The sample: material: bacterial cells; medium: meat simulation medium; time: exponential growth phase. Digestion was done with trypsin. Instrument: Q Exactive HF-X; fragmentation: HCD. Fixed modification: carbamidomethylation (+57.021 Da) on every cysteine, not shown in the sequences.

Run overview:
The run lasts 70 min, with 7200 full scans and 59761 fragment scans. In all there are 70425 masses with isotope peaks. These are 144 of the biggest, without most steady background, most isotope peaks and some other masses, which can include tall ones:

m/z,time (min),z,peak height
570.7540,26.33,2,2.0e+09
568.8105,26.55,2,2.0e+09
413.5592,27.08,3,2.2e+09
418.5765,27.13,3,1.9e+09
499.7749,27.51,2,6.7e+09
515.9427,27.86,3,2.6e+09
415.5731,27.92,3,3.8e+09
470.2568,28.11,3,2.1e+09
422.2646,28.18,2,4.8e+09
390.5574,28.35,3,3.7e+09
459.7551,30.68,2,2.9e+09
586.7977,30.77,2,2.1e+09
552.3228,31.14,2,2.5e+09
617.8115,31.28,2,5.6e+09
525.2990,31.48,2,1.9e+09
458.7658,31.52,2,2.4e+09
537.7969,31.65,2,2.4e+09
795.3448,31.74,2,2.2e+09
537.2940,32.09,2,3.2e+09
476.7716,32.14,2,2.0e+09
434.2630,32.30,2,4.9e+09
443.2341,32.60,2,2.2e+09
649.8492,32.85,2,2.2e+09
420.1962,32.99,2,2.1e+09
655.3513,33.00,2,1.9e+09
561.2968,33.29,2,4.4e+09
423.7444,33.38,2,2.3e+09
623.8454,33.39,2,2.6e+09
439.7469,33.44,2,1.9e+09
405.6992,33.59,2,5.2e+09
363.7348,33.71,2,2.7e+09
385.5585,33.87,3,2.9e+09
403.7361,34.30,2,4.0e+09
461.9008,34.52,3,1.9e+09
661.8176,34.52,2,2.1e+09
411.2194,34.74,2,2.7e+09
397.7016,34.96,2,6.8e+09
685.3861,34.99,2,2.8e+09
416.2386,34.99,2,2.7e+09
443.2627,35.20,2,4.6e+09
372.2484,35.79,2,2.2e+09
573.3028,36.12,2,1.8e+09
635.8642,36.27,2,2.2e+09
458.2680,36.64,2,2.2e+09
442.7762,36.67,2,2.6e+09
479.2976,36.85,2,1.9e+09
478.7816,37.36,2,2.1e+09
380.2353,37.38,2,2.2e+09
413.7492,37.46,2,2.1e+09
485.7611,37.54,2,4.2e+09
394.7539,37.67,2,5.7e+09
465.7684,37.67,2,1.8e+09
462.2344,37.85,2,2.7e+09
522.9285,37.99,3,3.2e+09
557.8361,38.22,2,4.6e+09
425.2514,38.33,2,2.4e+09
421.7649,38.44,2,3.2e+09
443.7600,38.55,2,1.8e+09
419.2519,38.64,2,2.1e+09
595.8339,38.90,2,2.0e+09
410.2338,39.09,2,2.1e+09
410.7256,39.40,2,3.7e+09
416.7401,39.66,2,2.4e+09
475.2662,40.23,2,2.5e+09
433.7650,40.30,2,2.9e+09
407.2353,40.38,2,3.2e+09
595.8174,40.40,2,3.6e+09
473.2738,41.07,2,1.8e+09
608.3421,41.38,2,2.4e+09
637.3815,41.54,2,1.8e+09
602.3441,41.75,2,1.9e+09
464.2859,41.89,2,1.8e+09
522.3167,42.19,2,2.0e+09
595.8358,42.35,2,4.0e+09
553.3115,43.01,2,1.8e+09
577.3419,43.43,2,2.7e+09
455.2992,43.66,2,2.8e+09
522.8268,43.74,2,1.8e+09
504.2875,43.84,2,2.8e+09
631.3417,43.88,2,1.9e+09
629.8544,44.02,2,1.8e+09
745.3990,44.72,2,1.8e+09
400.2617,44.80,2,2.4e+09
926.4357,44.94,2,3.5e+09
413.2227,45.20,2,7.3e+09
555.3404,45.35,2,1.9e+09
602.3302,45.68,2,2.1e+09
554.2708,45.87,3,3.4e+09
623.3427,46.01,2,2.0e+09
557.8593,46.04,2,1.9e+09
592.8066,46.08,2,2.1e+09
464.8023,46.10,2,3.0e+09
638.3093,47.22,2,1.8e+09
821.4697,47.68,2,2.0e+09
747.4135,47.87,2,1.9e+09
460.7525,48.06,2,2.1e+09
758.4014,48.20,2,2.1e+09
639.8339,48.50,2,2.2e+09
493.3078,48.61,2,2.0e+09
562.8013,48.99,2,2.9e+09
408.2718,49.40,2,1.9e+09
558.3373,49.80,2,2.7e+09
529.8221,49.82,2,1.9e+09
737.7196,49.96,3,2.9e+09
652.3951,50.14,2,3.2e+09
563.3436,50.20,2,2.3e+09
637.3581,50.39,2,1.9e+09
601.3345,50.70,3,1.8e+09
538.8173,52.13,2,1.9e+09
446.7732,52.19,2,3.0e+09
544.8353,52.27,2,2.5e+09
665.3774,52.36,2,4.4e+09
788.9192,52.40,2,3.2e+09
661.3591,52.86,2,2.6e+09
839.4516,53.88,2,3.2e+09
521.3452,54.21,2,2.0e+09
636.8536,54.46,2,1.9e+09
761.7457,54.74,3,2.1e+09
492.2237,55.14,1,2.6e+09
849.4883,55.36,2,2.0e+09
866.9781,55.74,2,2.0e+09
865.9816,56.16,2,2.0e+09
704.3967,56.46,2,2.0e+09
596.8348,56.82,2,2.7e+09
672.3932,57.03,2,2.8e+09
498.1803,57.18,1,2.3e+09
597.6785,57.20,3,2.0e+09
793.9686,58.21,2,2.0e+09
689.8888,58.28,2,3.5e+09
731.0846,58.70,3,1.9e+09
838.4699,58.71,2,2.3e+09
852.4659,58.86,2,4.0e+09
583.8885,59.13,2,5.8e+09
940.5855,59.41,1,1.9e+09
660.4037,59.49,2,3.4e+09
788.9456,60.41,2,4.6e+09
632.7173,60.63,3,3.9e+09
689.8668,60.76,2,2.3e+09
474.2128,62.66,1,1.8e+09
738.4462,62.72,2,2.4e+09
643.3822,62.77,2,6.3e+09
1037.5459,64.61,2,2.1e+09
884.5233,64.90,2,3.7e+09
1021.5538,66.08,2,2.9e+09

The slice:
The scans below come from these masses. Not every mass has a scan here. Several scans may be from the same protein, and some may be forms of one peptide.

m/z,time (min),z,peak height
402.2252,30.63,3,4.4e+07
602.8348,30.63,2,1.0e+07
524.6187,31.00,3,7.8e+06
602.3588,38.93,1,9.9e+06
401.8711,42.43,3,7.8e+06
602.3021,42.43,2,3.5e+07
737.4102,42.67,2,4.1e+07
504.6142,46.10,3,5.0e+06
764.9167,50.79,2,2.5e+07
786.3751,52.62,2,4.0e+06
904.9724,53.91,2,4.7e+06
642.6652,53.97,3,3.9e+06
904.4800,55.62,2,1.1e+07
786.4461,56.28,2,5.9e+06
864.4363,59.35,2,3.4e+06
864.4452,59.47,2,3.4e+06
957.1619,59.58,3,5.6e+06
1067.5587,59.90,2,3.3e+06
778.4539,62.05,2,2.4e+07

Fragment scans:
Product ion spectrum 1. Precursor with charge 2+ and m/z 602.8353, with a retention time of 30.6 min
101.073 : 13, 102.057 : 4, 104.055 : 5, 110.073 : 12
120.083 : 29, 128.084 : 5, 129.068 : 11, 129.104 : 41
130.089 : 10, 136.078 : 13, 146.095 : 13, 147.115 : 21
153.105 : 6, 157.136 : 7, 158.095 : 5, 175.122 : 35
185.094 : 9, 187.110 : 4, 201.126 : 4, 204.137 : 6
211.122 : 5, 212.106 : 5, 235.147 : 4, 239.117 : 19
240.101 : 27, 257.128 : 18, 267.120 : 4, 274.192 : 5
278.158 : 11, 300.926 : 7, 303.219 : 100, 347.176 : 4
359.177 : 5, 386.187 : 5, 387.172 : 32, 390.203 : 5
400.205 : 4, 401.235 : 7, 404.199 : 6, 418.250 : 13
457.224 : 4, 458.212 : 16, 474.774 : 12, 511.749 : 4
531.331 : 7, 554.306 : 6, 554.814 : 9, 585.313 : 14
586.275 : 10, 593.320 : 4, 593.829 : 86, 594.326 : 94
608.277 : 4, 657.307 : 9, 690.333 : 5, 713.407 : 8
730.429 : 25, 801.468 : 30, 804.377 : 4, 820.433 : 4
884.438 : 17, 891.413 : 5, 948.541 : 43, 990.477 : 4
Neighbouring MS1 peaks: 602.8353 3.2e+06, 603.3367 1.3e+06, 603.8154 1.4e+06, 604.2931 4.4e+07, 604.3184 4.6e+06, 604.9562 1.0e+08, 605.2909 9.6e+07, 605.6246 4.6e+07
Peptide candidates: {"QQFAQAIDKR": "high"}
Peak assignments: {"303.219": "y2", "594.326": "precursor-NH3++", "593.829": "precursor-H2O++", "948.541": "y8", "175.122": "y1", "387.172": "b3-NH3", "801.468": "y7", "120.083": "immonium F", "240.101": "b2-NH3", "730.429": "y6", "239.117": "b2-H2O", "257.128": "b2", "884.438": "b8-H2O", "458.212": "b4-NH3", "418.250": "y3", "101.073": "a1", "474.774": "y8++", "586.275": "b5-NH3", "657.307": "b6-NH3", "713.407": "y6-NH3", "401.235": "y7++", "531.331": "y4", "404.199": "b3", "386.187": "b3-H2O", "158.095": "y1-NH3", "457.224": "b4-H2O", "347.176": "int. QFA"}

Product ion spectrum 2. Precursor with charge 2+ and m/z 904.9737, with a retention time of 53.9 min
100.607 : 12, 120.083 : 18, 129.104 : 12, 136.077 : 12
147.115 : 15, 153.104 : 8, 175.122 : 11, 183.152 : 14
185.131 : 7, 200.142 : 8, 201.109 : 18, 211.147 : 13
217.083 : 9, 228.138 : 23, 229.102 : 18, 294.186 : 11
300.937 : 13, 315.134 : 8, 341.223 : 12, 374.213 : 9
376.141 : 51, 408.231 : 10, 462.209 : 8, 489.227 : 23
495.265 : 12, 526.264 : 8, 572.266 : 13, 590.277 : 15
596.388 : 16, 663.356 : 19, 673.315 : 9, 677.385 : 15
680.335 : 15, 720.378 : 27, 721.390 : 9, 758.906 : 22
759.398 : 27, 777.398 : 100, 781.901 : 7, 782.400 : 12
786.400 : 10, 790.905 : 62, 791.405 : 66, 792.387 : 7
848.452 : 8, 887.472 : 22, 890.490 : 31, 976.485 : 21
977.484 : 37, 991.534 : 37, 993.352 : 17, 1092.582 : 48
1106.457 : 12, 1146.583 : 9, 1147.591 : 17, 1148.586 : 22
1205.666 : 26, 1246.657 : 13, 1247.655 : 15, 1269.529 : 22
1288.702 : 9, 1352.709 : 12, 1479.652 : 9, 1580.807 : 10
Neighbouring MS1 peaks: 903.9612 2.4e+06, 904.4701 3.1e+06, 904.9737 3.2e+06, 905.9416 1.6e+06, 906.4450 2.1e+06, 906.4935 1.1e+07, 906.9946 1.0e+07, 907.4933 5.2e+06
Peptide candidates: {"AGVPMM(ox)LTTLGGPASNFK via the M+1 peak": "high"}
Peak assignments: {"777.398": "y8", "791.405": "y15++ iso1", "790.905": "y15++", "376.141": "int. PMM(ox)", "1092.582": "y11", "991.534": "y10", "890.490": "y9", "720.378": "y7", "759.398": "y8-H2O", "1205.666": "y12", "228.138": "b3", "489.227": "int. PMM(ox)L", "758.906": "y15-CH4SO++", "663.356": "y6", "120.083": "immonium F", "147.115": "y1", "590.277": "int. PMM(ox)LT", "1352.709": "y13", "495.265": "y4", "129.104": "y1-H2O", "782.400": "y15-NH3++", "294.186": "y2", "1580.807": "y15", "408.231": "y3", "1288.702": "y13-CH4SO", "200.142": "a3", "781.901": "y15-H2O++"}

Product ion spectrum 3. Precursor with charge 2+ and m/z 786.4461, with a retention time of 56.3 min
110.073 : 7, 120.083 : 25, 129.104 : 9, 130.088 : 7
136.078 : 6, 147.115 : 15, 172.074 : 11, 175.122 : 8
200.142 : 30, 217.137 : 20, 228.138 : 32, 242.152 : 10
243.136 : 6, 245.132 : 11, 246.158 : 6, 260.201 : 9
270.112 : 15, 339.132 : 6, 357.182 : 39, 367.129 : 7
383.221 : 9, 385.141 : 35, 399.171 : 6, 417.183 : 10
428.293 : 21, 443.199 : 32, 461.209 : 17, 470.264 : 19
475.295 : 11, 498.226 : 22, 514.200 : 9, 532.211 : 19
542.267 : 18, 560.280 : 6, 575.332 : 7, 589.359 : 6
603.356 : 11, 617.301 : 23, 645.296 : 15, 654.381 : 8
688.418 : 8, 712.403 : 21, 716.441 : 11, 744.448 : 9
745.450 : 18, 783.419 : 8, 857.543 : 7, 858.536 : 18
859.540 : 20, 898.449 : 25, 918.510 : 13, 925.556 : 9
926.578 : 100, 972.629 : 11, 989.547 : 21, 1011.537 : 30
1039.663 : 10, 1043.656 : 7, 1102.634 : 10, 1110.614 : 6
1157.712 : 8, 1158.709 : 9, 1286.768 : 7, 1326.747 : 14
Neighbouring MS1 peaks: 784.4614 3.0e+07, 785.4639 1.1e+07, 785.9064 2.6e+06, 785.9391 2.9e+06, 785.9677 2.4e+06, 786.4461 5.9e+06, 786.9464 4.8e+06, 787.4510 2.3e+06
Peptide candidates: {"NIELIATEIM(ox)PAIK": "fairly high"}
Peak assignments: {"357.182": "b3", "228.138": "b2", "200.142": "a2", "428.293": "y4", "989.547": "y9", "470.264": "b4", "147.115": "y1", "1326.747": "y12-H2O", "918.510": "y8", "1102.634": "y10", "129.104": "y1-H2O", "260.201": "y2", "688.418": "y6", "130.088": "y1-NH3", "575.332": "y5"}

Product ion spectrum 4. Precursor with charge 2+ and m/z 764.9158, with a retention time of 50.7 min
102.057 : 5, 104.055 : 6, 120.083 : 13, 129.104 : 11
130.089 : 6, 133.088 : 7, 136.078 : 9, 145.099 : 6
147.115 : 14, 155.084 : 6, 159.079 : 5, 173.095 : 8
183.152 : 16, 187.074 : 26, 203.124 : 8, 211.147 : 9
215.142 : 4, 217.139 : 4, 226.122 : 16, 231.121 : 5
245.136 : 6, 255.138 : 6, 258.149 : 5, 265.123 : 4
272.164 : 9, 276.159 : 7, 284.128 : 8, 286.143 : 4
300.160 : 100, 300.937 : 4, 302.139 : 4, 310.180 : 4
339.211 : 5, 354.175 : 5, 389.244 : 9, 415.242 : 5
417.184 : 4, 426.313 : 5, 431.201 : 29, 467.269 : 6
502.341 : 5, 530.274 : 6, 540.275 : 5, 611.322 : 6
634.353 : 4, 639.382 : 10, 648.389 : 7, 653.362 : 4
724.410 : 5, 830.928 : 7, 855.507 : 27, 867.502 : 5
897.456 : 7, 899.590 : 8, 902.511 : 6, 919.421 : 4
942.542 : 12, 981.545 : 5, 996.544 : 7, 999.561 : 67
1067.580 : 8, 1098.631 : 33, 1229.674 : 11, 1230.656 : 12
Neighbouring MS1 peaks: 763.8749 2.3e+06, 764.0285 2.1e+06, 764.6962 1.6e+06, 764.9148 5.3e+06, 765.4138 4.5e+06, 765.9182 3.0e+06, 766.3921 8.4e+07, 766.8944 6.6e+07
Peptide candidates: {"DALMVGSPQQIIEK": "high"}
Peak assignments: {"300.160": "b3", "999.561": "y9", "1098.631": "y10", "431.201": "b4", "855.507": "y7", "187.074": "b2", "226.122": "int. PQ", "147.115": "y1", "942.542": "y8", "1229.674": "y11", "129.104": "y1-H2O", "389.244": "y3", "272.164": "a3", "203.124": "int. MV-CO", "276.159": "y2", "245.136": "int. LM", "467.269": "int. PQQI", "104.055": "immonium M", "130.089": "y1-NH3", "530.274": "b5", "258.149": "y2-H2O", "981.545": "y9-H2O", "231.121": "int. MV", "102.057": "immonium E", "415.242": "int. ALMV", "159.079": "a2", "217.139": "int. LM-CO"}

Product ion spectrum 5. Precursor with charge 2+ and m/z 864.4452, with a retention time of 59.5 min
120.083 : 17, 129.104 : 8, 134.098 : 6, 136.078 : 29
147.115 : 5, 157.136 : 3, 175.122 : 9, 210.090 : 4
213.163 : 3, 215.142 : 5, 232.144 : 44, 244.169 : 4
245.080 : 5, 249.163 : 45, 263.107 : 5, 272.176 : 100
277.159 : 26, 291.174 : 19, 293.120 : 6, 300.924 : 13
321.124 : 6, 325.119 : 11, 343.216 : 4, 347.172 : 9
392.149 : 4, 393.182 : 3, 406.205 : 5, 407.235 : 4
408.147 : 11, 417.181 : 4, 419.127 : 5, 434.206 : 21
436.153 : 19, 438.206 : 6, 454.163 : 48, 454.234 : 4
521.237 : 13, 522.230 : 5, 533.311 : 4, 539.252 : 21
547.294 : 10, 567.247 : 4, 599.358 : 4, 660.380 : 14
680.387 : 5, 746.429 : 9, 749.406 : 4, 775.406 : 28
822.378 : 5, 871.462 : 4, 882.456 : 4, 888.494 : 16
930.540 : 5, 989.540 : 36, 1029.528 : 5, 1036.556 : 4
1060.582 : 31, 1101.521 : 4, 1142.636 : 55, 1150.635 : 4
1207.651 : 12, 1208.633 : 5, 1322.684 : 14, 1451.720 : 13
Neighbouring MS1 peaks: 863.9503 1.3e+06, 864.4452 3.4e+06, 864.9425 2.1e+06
Peptide candidates: {"LYEDFATIDLLSN(deam)GR": "high"}
Peak assignments: {"249.163": "a2", "232.144": "y2", "989.540": "y9", "1060.582": "y10", "136.078": "immonium Y", "775.406": "y7", "277.159": "b2", "434.206": "y4", "120.083": "immonium F", "888.494": "y8", "1322.684": "y12", "660.380": "y6", "1451.720": "y13", "521.237": "b4", "1207.651": "y11", "408.147": "int. YED", "547.294": "y5", "175.122": "y1", "347.172": "y3", "293.120": "int. YE", "406.205": "b3", "822.378": "b7-H2O", "245.080": "int. ED", "215.142": "int. TI", "263.107": "int. DF", "871.462": "y8-NH3", "392.149": "int. EDF", "417.181": "y4-NH3"}

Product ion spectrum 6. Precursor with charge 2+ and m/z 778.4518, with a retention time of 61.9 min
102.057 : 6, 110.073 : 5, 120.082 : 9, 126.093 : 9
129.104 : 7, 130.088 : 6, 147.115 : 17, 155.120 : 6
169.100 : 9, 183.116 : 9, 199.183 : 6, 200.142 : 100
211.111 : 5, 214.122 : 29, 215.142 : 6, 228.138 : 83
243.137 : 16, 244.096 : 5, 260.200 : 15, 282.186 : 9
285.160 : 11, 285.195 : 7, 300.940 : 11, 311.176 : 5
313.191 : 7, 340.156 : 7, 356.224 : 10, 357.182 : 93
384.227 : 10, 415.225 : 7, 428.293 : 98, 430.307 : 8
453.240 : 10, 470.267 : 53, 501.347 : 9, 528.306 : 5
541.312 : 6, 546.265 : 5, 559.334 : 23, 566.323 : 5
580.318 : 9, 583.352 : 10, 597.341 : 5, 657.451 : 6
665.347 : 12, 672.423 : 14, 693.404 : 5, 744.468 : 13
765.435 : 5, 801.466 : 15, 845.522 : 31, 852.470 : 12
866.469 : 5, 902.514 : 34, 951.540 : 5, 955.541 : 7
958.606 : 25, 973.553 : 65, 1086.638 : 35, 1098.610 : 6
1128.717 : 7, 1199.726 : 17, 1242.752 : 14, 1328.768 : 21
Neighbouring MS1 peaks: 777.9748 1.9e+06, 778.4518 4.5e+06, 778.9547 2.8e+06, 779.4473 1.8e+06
Compared with scan 3, this peptide measures about 15.99 Da lighter. The peaks in common include scan 3's b2, b3, b4, y1, y2 and y4. Moved by the same mass: scan 3's y5 to 559.334, y6 to 672.423, y8 to 902.514, y9 to 973.553, y10 to 1086.638.
Peptide candidates: {"NIELIATEIMPAIK": "high"}
Peak assignments: {"200.142": "a2", "428.293": "y4", "357.182": "b3", "228.138": "b2", "973.553": "y9", "470.267": "b4", "1086.638": "y10", "902.514": "y8", "559.334": "y5", "1328.768": "y12", "1199.726": "y11", "147.115": "y1", "243.137": "int. IE", "260.200": "y2", "801.466": "y7", "672.423": "y6", "356.224": "int. IEL", "453.240": "b4-NH3", "583.352": "b5", "169.100": "int. PA", "282.186": "int. PAI", "129.104": "y1-H2O", "955.541": "y9-H2O", "415.225": "int. IATE", "340.156": "b3-NH3", "130.088": "y1-NH3", "215.142": "int. IE-CO", "102.057": "immonium E", "866.469": "b8-H2O", "211.111": "b2-NH3", "566.323": "b5-NH3"}

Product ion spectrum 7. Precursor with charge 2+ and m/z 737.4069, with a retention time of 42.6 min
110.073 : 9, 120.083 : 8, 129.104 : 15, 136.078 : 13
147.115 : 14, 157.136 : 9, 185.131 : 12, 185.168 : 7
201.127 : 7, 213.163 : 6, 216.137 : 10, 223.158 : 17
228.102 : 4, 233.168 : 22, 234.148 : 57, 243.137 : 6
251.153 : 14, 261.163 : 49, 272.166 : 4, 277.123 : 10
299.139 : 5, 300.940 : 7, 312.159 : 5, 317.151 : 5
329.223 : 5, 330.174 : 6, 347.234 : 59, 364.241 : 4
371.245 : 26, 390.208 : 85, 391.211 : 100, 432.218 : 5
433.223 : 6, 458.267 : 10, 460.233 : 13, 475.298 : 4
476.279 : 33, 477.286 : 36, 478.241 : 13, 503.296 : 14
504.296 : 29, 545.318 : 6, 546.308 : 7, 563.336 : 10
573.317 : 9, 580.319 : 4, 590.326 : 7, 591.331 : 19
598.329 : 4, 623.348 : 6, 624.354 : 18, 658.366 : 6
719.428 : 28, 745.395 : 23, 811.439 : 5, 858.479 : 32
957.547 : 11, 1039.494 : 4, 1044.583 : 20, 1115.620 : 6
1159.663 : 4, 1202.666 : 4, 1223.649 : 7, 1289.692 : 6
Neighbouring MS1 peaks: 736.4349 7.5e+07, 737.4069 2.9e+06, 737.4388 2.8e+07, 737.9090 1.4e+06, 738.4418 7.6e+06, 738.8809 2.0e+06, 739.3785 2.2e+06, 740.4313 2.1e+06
Peptide candidates: {"IASSASVISTADPVR": "high"}
Peak assignments: {"858.479": "y8", "371.245": "y3", "745.395": "y7", "1044.583": "y10", "185.131": "b2", "957.547": "y9", "157.136": "a2", "1289.692": "y13", "658.366": "y6", "1115.620": "y11", "272.166": "b3", "598.329": "b7-H2O"}

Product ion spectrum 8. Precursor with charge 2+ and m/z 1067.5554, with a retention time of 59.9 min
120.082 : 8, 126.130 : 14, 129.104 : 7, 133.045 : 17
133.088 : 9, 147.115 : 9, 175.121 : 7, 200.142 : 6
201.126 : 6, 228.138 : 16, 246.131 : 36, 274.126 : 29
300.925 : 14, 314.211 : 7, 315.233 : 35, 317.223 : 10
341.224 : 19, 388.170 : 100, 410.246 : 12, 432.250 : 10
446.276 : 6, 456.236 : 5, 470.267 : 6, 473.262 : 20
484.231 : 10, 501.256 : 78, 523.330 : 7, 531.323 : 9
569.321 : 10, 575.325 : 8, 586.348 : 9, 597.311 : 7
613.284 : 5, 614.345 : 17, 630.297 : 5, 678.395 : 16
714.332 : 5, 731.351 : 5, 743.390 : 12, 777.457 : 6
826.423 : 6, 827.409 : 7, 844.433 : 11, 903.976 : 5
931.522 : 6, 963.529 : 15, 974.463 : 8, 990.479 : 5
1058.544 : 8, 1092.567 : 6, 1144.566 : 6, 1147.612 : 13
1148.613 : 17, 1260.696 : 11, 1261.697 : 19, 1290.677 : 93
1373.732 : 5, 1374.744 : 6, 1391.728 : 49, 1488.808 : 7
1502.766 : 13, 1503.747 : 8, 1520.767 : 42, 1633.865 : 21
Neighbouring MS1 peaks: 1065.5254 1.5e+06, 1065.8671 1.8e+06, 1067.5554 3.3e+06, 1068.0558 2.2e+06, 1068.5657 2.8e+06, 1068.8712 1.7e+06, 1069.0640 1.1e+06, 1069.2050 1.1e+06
Peptide candidates: {"CINLLETPTEGEVFVDGIK": "high"}
Peak assignments: {"388.170": "b3", "1290.677": "y12", "501.256": "b4", "1391.728": "y13", "1520.767": "y14", "246.131": "a2", "274.126": "b2", "1633.865": "y15", "473.262": "y9-H2O++", "341.224": "int. INL", "614.345": "b5", "133.045": "a1", "678.395": "y6", "228.138": "int. IN", "963.529": "y9", "1502.766": "y14-H2O", "743.390": "b6", "844.433": "b7", "317.223": "y3", "432.250": "y4", "484.231": "b4-NH3", "586.348": "a5", "147.115": "y1", "531.323": "y5", "1058.544": "precursor-H2O++", "120.082": "immonium F", "1503.747": "y14-NH3", "129.104": "y1-H2O", "597.311": "y11++", "827.409": "b7-NH3", "1092.567": "y10", "470.267": "int. NLLE", "1374.744": "y13-H2O iso1", "826.423": "b7-H2O", "777.457": "y7", "200.142": "int. IN-CO", "1373.732": "y13-H2O"}

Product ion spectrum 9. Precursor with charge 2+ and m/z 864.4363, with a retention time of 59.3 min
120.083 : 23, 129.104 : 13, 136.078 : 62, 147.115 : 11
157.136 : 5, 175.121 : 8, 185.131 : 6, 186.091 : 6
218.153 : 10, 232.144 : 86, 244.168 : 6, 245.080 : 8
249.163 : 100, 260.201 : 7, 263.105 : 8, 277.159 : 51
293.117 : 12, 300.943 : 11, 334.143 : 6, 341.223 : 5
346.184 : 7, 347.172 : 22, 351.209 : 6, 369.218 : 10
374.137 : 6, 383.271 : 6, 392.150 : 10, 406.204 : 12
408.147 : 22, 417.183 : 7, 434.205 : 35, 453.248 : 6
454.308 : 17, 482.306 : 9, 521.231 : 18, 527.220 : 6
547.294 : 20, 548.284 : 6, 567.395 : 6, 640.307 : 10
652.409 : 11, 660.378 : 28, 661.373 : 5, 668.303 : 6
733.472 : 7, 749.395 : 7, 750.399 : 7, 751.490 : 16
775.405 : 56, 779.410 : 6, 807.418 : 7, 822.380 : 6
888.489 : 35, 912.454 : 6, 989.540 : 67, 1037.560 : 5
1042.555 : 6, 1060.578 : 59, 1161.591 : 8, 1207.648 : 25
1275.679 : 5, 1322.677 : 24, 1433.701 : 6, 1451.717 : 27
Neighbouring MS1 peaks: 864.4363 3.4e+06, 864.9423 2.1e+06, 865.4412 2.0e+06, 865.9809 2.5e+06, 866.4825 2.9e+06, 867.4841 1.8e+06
Same precursor as scan 5 and at about the same time. Recurring here: scan 5's y6, y7, y8, y9, y10, y11, y12 and y13.
Peptide candidates: {"LYEDFATIDLLSN(deam)GR": "high"}
Peak assignments: {"249.163": "a2", "232.144": "y2", "989.540": "y9", "136.078": "immonium Y", "1060.578": "y10", "775.405": "y7", "277.159": "b2", "434.205": "y4", "888.489": "y8", "660.378": "y6", "1451.717": "y13", "1207.648": "y11", "1322.677": "y12", "120.083": "immonium F", "347.172": "y3", "408.147": "int. YED", "547.294": "y5", "521.231": "b4", "293.117": "int. YE", "406.204": "b3", "640.307": "a5", "392.150": "int. EDF", "175.121": "y1", "245.080": "int. ED", "263.105": "int. DF", "417.183": "y4-NH3", "668.303": "b5", "822.380": "b7-H2O", "1433.701": "y13-H2O", "334.143": "int. DFA", "374.137": "int. EDF-H2O"}

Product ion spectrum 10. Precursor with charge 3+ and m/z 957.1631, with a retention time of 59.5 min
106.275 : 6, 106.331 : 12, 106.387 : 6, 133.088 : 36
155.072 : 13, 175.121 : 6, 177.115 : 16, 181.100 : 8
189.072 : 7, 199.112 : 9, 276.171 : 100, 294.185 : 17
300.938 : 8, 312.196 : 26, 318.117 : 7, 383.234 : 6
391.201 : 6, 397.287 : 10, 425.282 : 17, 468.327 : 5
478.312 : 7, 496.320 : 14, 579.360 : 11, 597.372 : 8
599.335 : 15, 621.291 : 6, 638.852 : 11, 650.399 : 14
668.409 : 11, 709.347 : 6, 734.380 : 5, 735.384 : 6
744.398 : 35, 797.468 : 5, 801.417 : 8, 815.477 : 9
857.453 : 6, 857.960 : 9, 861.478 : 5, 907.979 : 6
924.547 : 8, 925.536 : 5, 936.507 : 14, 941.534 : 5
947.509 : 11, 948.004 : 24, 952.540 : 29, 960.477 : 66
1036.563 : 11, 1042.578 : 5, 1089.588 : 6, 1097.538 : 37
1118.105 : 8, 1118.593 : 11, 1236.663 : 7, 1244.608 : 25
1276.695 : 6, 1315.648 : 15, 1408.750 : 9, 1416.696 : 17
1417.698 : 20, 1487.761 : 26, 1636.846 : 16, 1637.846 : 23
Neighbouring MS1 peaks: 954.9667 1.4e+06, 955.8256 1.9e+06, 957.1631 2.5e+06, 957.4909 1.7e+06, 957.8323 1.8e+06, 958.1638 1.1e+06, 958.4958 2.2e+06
Peptide candidates: {"GMEFGLYSIGDLVPNPHTGTAIPAQQR": "fairly high"}
Peak assignments: {"744.398": "y14++", "599.335": "y5", "936.507": "y18++", "1036.563": "y20++", "638.852": "y12++", "1118.105": "y21++", "318.117": "b3", "189.072": "b2", "175.121": "y1", "1276.695": "y12", "941.534": "y9", "1042.578": "y10"}
Likely also present: GYDGITAFDIAADGTLSVK/2 at m/z 957.49, with y9 861.478, y11 1089.588, y12 1236.663, y14 1408.750

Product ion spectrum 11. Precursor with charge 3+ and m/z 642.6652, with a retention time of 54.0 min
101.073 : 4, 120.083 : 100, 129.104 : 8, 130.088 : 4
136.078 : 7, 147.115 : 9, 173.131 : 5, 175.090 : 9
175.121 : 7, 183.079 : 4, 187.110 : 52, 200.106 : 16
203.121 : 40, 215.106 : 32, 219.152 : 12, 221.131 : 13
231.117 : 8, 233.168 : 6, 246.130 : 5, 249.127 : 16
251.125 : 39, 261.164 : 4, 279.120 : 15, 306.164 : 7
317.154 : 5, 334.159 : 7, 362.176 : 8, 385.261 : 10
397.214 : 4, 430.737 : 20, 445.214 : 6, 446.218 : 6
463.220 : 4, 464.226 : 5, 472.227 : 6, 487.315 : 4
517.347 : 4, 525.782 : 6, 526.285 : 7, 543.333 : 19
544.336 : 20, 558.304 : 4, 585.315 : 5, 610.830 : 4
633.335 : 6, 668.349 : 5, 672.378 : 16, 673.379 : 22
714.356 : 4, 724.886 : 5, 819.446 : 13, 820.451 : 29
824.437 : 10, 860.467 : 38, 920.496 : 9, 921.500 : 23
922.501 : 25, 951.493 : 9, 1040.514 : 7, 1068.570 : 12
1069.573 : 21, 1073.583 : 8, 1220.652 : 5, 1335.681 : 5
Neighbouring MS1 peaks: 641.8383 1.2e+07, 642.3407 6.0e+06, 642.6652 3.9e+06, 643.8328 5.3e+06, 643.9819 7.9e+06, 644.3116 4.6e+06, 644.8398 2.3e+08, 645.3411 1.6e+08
Peptide candidates: {"FMAQIDFGGVPMDKIEK": "fairly high"}
Peak assignments: {"120.083": "immonium F", "251.125": "a2", "860.467": "y7", "430.737": "y7++", "279.120": "b2", "824.437": "y15++", "147.115": "y1", "1073.583": "y10", "129.104": "y1-H2O", "472.227": "int. PMDK", "724.886": "y13++", "1220.652": "y11", "1335.681": "y12", "668.349": "y12++", "585.315": "int. PMDKI", "714.356": "int. PMDKIE", "517.347": "y4", "610.830": "y11++", "130.088": "y1-NH3", "101.073": "immonium Q"}
Likely also present: DVFTFEGTPIR/2 at m/z 641.34, with y1 175.121, b2 215.106, b3 362.176, y3 385.261, y5 543.333, y6 672.378, y7 819.446, y8 920.496

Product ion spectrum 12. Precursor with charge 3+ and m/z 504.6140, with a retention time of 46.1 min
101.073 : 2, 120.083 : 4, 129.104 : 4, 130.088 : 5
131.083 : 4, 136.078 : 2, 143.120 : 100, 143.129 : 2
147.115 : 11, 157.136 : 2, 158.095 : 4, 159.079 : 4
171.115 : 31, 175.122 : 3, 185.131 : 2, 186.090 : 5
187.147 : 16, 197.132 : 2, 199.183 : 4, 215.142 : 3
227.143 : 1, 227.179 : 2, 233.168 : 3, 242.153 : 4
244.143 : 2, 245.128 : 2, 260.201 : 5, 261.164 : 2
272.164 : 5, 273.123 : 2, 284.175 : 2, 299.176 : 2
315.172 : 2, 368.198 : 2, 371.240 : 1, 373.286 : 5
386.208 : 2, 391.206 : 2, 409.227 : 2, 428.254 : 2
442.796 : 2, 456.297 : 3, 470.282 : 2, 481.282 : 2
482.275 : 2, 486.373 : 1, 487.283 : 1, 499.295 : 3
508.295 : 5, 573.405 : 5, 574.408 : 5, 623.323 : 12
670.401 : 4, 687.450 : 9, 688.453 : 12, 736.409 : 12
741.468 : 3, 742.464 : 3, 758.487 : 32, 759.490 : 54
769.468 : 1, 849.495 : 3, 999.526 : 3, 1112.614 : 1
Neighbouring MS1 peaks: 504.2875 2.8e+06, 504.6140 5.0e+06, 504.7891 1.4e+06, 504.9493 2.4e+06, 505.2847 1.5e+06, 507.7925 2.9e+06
Peptide candidates: {"TINALDDVSLSVHK": "fairly high"}
Peak assignments: {"187.147": "a2", "147.115": "y1", "130.088": "y1-NH3", "670.401": "y6", "129.104": "y1-H2O", "999.526": "y9", "215.142": "b2", "284.175": "y2", "197.132": "b2-H2O", "470.282": "y4", "769.468": "y7", "1112.614": "y10"}
Likely also present: SAIIDVYAR/2 at m/z 504.29, with b2 159.079, y1 175.122, b3 272.164, y3 409.227, y4 508.295, y5 623.323, y6 736.409, y7 849.495

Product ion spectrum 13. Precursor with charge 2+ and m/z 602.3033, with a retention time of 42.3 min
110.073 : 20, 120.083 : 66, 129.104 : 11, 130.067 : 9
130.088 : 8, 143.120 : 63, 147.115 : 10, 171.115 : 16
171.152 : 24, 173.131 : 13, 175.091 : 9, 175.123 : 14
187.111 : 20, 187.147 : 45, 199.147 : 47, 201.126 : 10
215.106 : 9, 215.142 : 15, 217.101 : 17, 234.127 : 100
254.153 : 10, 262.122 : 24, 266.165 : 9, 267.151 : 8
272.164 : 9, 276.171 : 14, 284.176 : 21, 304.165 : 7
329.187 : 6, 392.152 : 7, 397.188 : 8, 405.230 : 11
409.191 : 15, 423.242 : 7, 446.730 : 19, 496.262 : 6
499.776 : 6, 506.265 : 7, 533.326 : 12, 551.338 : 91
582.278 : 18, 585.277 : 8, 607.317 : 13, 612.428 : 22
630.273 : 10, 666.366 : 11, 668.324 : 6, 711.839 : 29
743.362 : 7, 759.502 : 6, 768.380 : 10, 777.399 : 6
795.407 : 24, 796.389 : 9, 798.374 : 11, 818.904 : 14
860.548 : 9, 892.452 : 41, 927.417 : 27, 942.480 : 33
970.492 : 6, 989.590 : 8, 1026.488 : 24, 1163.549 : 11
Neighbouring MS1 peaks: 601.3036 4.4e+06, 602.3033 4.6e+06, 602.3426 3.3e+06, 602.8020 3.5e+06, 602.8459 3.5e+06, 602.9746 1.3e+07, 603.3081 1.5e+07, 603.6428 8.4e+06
Peptide candidates: {"NFFEDPGLHK": "high"}
Peak assignments: {"234.127": "a2", "551.338": "y5", "120.083": "immonium F", "942.480": "y8", "795.407": "y7", "262.122": "b2", "284.176": "y2", "110.073": "immonium H", "409.191": "b3", "276.171": "y5++", "666.366": "y6", "129.104": "y1-H2O", "405.230": "int. PGLH", "147.115": "y1", "266.165": "y2-H2O", "267.151": "y2-NH3", "130.088": "y1-NH3", "392.152": "int. FED", "777.399": "y7-H2O"}
Likely also present: GITISTAHVEYETETR/3 at m/z 602.98, with b2 171.115, y1 175.123, b3 272.164, y4 506.265, y6 798.374, y7 927.417, y8 1026.488, y9 1163.549

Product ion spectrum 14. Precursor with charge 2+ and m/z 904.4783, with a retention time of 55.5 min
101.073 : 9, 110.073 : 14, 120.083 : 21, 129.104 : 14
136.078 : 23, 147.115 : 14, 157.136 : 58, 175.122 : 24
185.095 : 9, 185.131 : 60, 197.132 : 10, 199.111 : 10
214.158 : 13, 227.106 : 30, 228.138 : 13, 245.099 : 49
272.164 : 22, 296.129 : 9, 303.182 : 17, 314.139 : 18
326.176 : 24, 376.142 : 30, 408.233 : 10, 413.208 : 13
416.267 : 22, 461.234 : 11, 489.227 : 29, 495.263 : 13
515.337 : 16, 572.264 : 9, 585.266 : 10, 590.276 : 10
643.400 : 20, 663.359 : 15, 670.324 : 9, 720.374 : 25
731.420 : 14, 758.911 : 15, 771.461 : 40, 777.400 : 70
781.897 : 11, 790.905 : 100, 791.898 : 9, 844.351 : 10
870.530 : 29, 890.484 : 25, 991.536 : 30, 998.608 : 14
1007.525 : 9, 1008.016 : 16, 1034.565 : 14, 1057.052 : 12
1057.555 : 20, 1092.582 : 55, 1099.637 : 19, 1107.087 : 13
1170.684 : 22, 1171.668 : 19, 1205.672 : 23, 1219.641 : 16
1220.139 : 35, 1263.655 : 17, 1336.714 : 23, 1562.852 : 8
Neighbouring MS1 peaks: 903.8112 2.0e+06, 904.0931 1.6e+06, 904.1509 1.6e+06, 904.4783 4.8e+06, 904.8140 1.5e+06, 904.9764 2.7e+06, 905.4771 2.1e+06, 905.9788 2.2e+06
Peptide candidates: {"AGVPM(ox)MLTTLGGPASNFK": "fairly high"}
Peak assignments: {"790.905": "y15++", "777.400": "y8", "1092.582": "y11", "991.536": "y10", "376.142": "int. PM(ox)M", "489.227": "int. PM(ox)ML", "720.374": "y7", "890.484": "y9", "1336.714": "y13", "1205.672": "y12", "120.083": "immonium F", "758.911": "y15-CH4SO++", "663.359": "y6", "147.115": "y1", "129.104": "y1-H2O", "228.138": "b3", "495.263": "y4", "781.897": "y15-H2O++", "590.276": "int. PM(ox)MLT", "408.233": "y3", "585.266": "b6-H2O", "101.073": "a2"}
Likely also present: ALSPEVVGEEHYEVATQVQQVLQR/3 at m/z 903.81, with y1 175.122, b2 185.131, b3 272.164, y2 303.182, y3 416.267, y4 515.337, y5 643.400, y6 771.461, y7 870.530, y9 1099.637, y10 1170.684

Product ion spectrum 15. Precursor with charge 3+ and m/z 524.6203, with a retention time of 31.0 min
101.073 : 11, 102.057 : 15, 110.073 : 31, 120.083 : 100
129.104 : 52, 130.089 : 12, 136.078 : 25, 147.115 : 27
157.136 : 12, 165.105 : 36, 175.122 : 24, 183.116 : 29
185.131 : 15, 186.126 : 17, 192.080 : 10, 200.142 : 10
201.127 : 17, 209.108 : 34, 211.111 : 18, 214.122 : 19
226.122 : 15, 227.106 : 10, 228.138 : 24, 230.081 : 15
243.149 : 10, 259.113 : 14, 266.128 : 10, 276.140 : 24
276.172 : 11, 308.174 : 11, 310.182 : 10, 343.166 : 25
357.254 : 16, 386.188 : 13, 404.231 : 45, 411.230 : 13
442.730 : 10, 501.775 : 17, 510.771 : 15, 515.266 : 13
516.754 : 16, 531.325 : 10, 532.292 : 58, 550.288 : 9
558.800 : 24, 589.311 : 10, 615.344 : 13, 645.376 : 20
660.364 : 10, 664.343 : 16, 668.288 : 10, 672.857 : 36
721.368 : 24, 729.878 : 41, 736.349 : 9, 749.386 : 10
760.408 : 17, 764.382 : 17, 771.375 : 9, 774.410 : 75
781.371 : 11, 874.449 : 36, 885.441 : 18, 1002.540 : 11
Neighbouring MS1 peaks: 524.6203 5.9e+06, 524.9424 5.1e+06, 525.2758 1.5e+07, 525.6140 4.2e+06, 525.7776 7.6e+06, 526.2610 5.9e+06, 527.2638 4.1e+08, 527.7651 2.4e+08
Peptide candidates: {"LNDLNKNDLQQTR": "fairly high"}
Peak assignments: {"532.292": "y4", "404.231": "y3", "729.878": "y12++", "672.857": "y11++", "874.449": "y7", "343.166": "b3", "558.800": "y9++", "228.138": "b2", "175.122": "y1", "721.368": "y12-NH3++", "645.376": "y5", "211.111": "b2-NH3", "760.408": "y6", "501.775": "y8++", "664.343": "y11-NH3++", "615.344": "y10++", "515.266": "y4-NH3", "101.073": "immonium Q", "276.172": "y2", "1002.540": "y8", "200.142": "a2", "550.288": "y9-NH3++"}

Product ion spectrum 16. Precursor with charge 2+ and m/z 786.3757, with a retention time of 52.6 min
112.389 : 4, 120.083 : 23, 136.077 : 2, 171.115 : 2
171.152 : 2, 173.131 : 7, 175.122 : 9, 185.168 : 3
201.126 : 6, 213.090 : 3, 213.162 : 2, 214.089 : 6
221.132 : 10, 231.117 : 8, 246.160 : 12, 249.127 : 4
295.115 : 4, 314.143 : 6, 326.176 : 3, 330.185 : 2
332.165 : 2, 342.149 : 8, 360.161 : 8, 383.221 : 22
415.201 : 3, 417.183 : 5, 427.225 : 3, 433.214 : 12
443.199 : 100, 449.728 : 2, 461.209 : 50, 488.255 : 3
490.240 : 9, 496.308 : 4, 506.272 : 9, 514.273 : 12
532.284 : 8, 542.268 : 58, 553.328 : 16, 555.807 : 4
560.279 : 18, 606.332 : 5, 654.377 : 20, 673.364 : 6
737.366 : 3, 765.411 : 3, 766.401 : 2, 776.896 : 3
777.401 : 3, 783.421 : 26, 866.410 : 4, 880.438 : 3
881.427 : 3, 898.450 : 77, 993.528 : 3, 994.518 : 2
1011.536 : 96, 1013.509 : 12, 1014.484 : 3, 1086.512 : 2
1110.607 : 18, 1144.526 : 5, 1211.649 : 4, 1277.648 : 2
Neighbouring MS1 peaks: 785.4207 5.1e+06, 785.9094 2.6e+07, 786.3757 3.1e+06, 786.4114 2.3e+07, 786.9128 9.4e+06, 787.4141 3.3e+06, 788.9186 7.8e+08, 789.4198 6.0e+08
Peptide candidates: {"FMAQIDFGGVPM(ox)DK": "very low", "FM(ox)AQIDFGGVPMDK": "very low"}
Peak assignments (first sequence): {"120.083": "immonium F", "866.410": "y8"}

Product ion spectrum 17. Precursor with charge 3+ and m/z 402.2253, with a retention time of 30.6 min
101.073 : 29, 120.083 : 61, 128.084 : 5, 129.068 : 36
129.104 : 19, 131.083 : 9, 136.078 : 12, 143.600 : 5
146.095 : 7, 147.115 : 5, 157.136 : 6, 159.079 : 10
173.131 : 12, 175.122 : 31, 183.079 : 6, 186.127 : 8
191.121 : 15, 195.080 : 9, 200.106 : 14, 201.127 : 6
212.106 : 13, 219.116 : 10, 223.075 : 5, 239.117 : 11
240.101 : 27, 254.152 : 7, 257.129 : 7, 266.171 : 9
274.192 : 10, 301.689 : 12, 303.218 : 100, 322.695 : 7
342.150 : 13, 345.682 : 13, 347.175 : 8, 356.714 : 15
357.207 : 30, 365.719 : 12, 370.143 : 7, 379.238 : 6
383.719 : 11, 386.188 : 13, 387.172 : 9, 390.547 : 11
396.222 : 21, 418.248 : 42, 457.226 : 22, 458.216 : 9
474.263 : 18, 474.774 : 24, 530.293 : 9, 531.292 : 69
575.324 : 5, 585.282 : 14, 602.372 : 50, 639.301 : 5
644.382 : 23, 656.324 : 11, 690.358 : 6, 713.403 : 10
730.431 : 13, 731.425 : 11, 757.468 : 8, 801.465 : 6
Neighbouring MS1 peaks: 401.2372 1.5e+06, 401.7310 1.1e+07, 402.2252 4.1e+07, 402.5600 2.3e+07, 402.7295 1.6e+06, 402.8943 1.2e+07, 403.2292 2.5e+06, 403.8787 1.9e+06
The same neutral mass as scan 1, in a different charge state and at about the same time. Recurring here: that scan's b2, y1, y2, y3, y6, y7 and y8++.
Peptide candidates: {"QQFAQAIDKR": "high"}
Peak assignments: {"303.218": "y2", "120.083": "immonium F", "602.372": "y5", "418.248": "y3", "175.122": "y1", "357.207": "y6-NH3++", "101.073": "a1", "240.101": "b2-NH3", "474.774": "y8++", "457.226": "b4-H2O", "396.222": "precursor-H2O+++", "191.121": "int. FA-CO", "356.714": "y6-H2O++", "585.282": "b5-H2O", "200.106": "int. AQ", "386.188": "b3-H2O", "730.431": "y6", "301.689": "y5++", "365.719": "y6++", "239.117": "b2-H2O", "656.324": "b6-H2O", "713.403": "y6-NH3", "219.116": "int. FA", "530.293": "y9-NH3++", "387.172": "b3-NH3", "266.171": "y4++", "347.175": "int. QFA", "257.129": "b2", "801.465": "y7", "143.600": "y2-NH3++"}

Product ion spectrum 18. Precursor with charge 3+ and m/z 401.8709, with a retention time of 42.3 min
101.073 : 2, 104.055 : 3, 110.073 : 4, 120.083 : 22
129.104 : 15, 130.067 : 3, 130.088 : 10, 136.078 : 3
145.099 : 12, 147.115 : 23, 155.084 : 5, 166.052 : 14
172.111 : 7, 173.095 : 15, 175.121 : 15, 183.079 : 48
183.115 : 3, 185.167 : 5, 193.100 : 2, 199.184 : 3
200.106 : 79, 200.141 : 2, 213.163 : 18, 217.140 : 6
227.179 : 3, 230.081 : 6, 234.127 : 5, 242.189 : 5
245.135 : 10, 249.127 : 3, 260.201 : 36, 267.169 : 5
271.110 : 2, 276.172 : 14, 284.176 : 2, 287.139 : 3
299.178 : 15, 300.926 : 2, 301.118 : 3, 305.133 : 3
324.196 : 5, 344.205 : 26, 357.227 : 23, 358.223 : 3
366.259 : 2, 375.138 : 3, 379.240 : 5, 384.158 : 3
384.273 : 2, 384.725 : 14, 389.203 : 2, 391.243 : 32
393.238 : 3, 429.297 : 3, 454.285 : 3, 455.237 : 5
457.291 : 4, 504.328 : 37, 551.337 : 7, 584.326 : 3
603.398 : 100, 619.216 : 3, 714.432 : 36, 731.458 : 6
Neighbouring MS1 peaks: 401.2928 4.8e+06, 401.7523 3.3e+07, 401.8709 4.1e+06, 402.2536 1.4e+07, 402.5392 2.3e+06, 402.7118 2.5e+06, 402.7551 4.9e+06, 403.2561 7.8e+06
Same neutral mass as scan 13, at another charge and at about the same time. Shared peaks include scan 13's y1, y2, y5 and y5++.
Peptide candidates: {"NFFEDPGLHK": "fairly high"}
Peak assignments: {"147.115": "y1", "120.083": "immonium F", "129.104": "y1-H2O", "276.172": "y5++", "130.088": "y1-NH3", "551.337": "y5", "234.127": "a2", "110.073": "immonium H", "454.285": "y4", "284.176": "y2", "389.203": "y7-H2O++"}
Likely also present: AQVLMLK/2 at m/z 401.75, with b2 200.106, y2 260.201, b3 299.178, y3 391.243, y4 504.328, y5 603.398, y6 731.458

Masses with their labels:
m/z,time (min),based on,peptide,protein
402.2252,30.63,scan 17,QQFAQAIDKR,LLM class flavin-dependent oxidoreductase (A0A1D2LN80)
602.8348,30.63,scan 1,QQFAQAIDKR,LLM class flavin-dependent oxidoreductase (A0A1D2LN80)
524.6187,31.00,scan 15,LNDLNKNDLQQTR,Methionine ABC transporter ATP-binding protein (A0A1D2L3V2)
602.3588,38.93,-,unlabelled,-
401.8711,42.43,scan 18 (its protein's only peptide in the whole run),NFFEDPGLHK,pyrP (rests on one peptide)
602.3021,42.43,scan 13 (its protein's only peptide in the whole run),NFFEDPGLHK,pyrP (rests on one peptide)
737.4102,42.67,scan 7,IASSASVISTADPVR,LLM class flavin-dependent oxidoreductase (A0A1D2LN80)
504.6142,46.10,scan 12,TINALDDVSLSVHK,Methionine ABC transporter ATP-binding protein (A0A1D2L3V2)
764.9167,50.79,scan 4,DALMVGSPQQIIEK,LLM class flavin-dependent oxidoreductase (A0A1D2LN80)
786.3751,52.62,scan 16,FMAQIDFGGVPM(ox)DK (only a guess),"LLM class flavin-dependent oxidoreductase (A0A1D2LN80), if the peptide is right"
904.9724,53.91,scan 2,AGVPMM(ox)LTTLGGPASNFK via the M+1 peak,LLM class flavin-dependent oxidoreductase (A0A1D2LN80)
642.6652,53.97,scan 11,FMAQIDFGGVPMDKIEK,LLM class flavin-dependent oxidoreductase (A0A1D2LN80)
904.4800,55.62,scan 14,AGVPM(ox)MLTTLGGPASNFK,LLM class flavin-dependent oxidoreductase (A0A1D2LN80)
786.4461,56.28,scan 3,NIELIATEIM(ox)PAIK,LLM class flavin-dependent oxidoreductase (A0A1D2LN80)
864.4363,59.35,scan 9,LYEDFATIDLLSN(deam)GR,LLM class flavin-dependent oxidoreductase (A0A1D2LN80)
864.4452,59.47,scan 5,LYEDFATIDLLSN(deam)GR,LLM class flavin-dependent oxidoreductase (A0A1D2LN80)
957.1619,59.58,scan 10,GMEFGLYSIGDLVPNPHTGTAIPAQQR,LLM class flavin-dependent oxidoreductase (A0A1D2LN80)
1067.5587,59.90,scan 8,CINLLETPTEGEVFVDGIK,Methionine ABC transporter ATP-binding protein (A0A1D2L3V2)
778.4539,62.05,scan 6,NIELIATEIMPAIK,LLM class flavin-dependent oxidoreductase (A0A1D2LN80)

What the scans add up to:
- Scans 1, 2, 3, 4, 5, 6, 7, 9, 10, 11, 14 and 17: 8 peptides of LLM class flavin-dependent oxidoreductase (CNY62_03525, A0A1D2LN80). These scans cover residues 11-37, 87-116, 203-220, 280-303 and 316-346 of its 351 residues. Scan 16 may belong here too.
- Scans 8, 12 and 15: 3 peptides of Methionine ABC transporter ATP-binding protein (CNY62_04400, A0A1D2L3V2). These scans cover residues 17-30 and 50-81 of its 340 residues.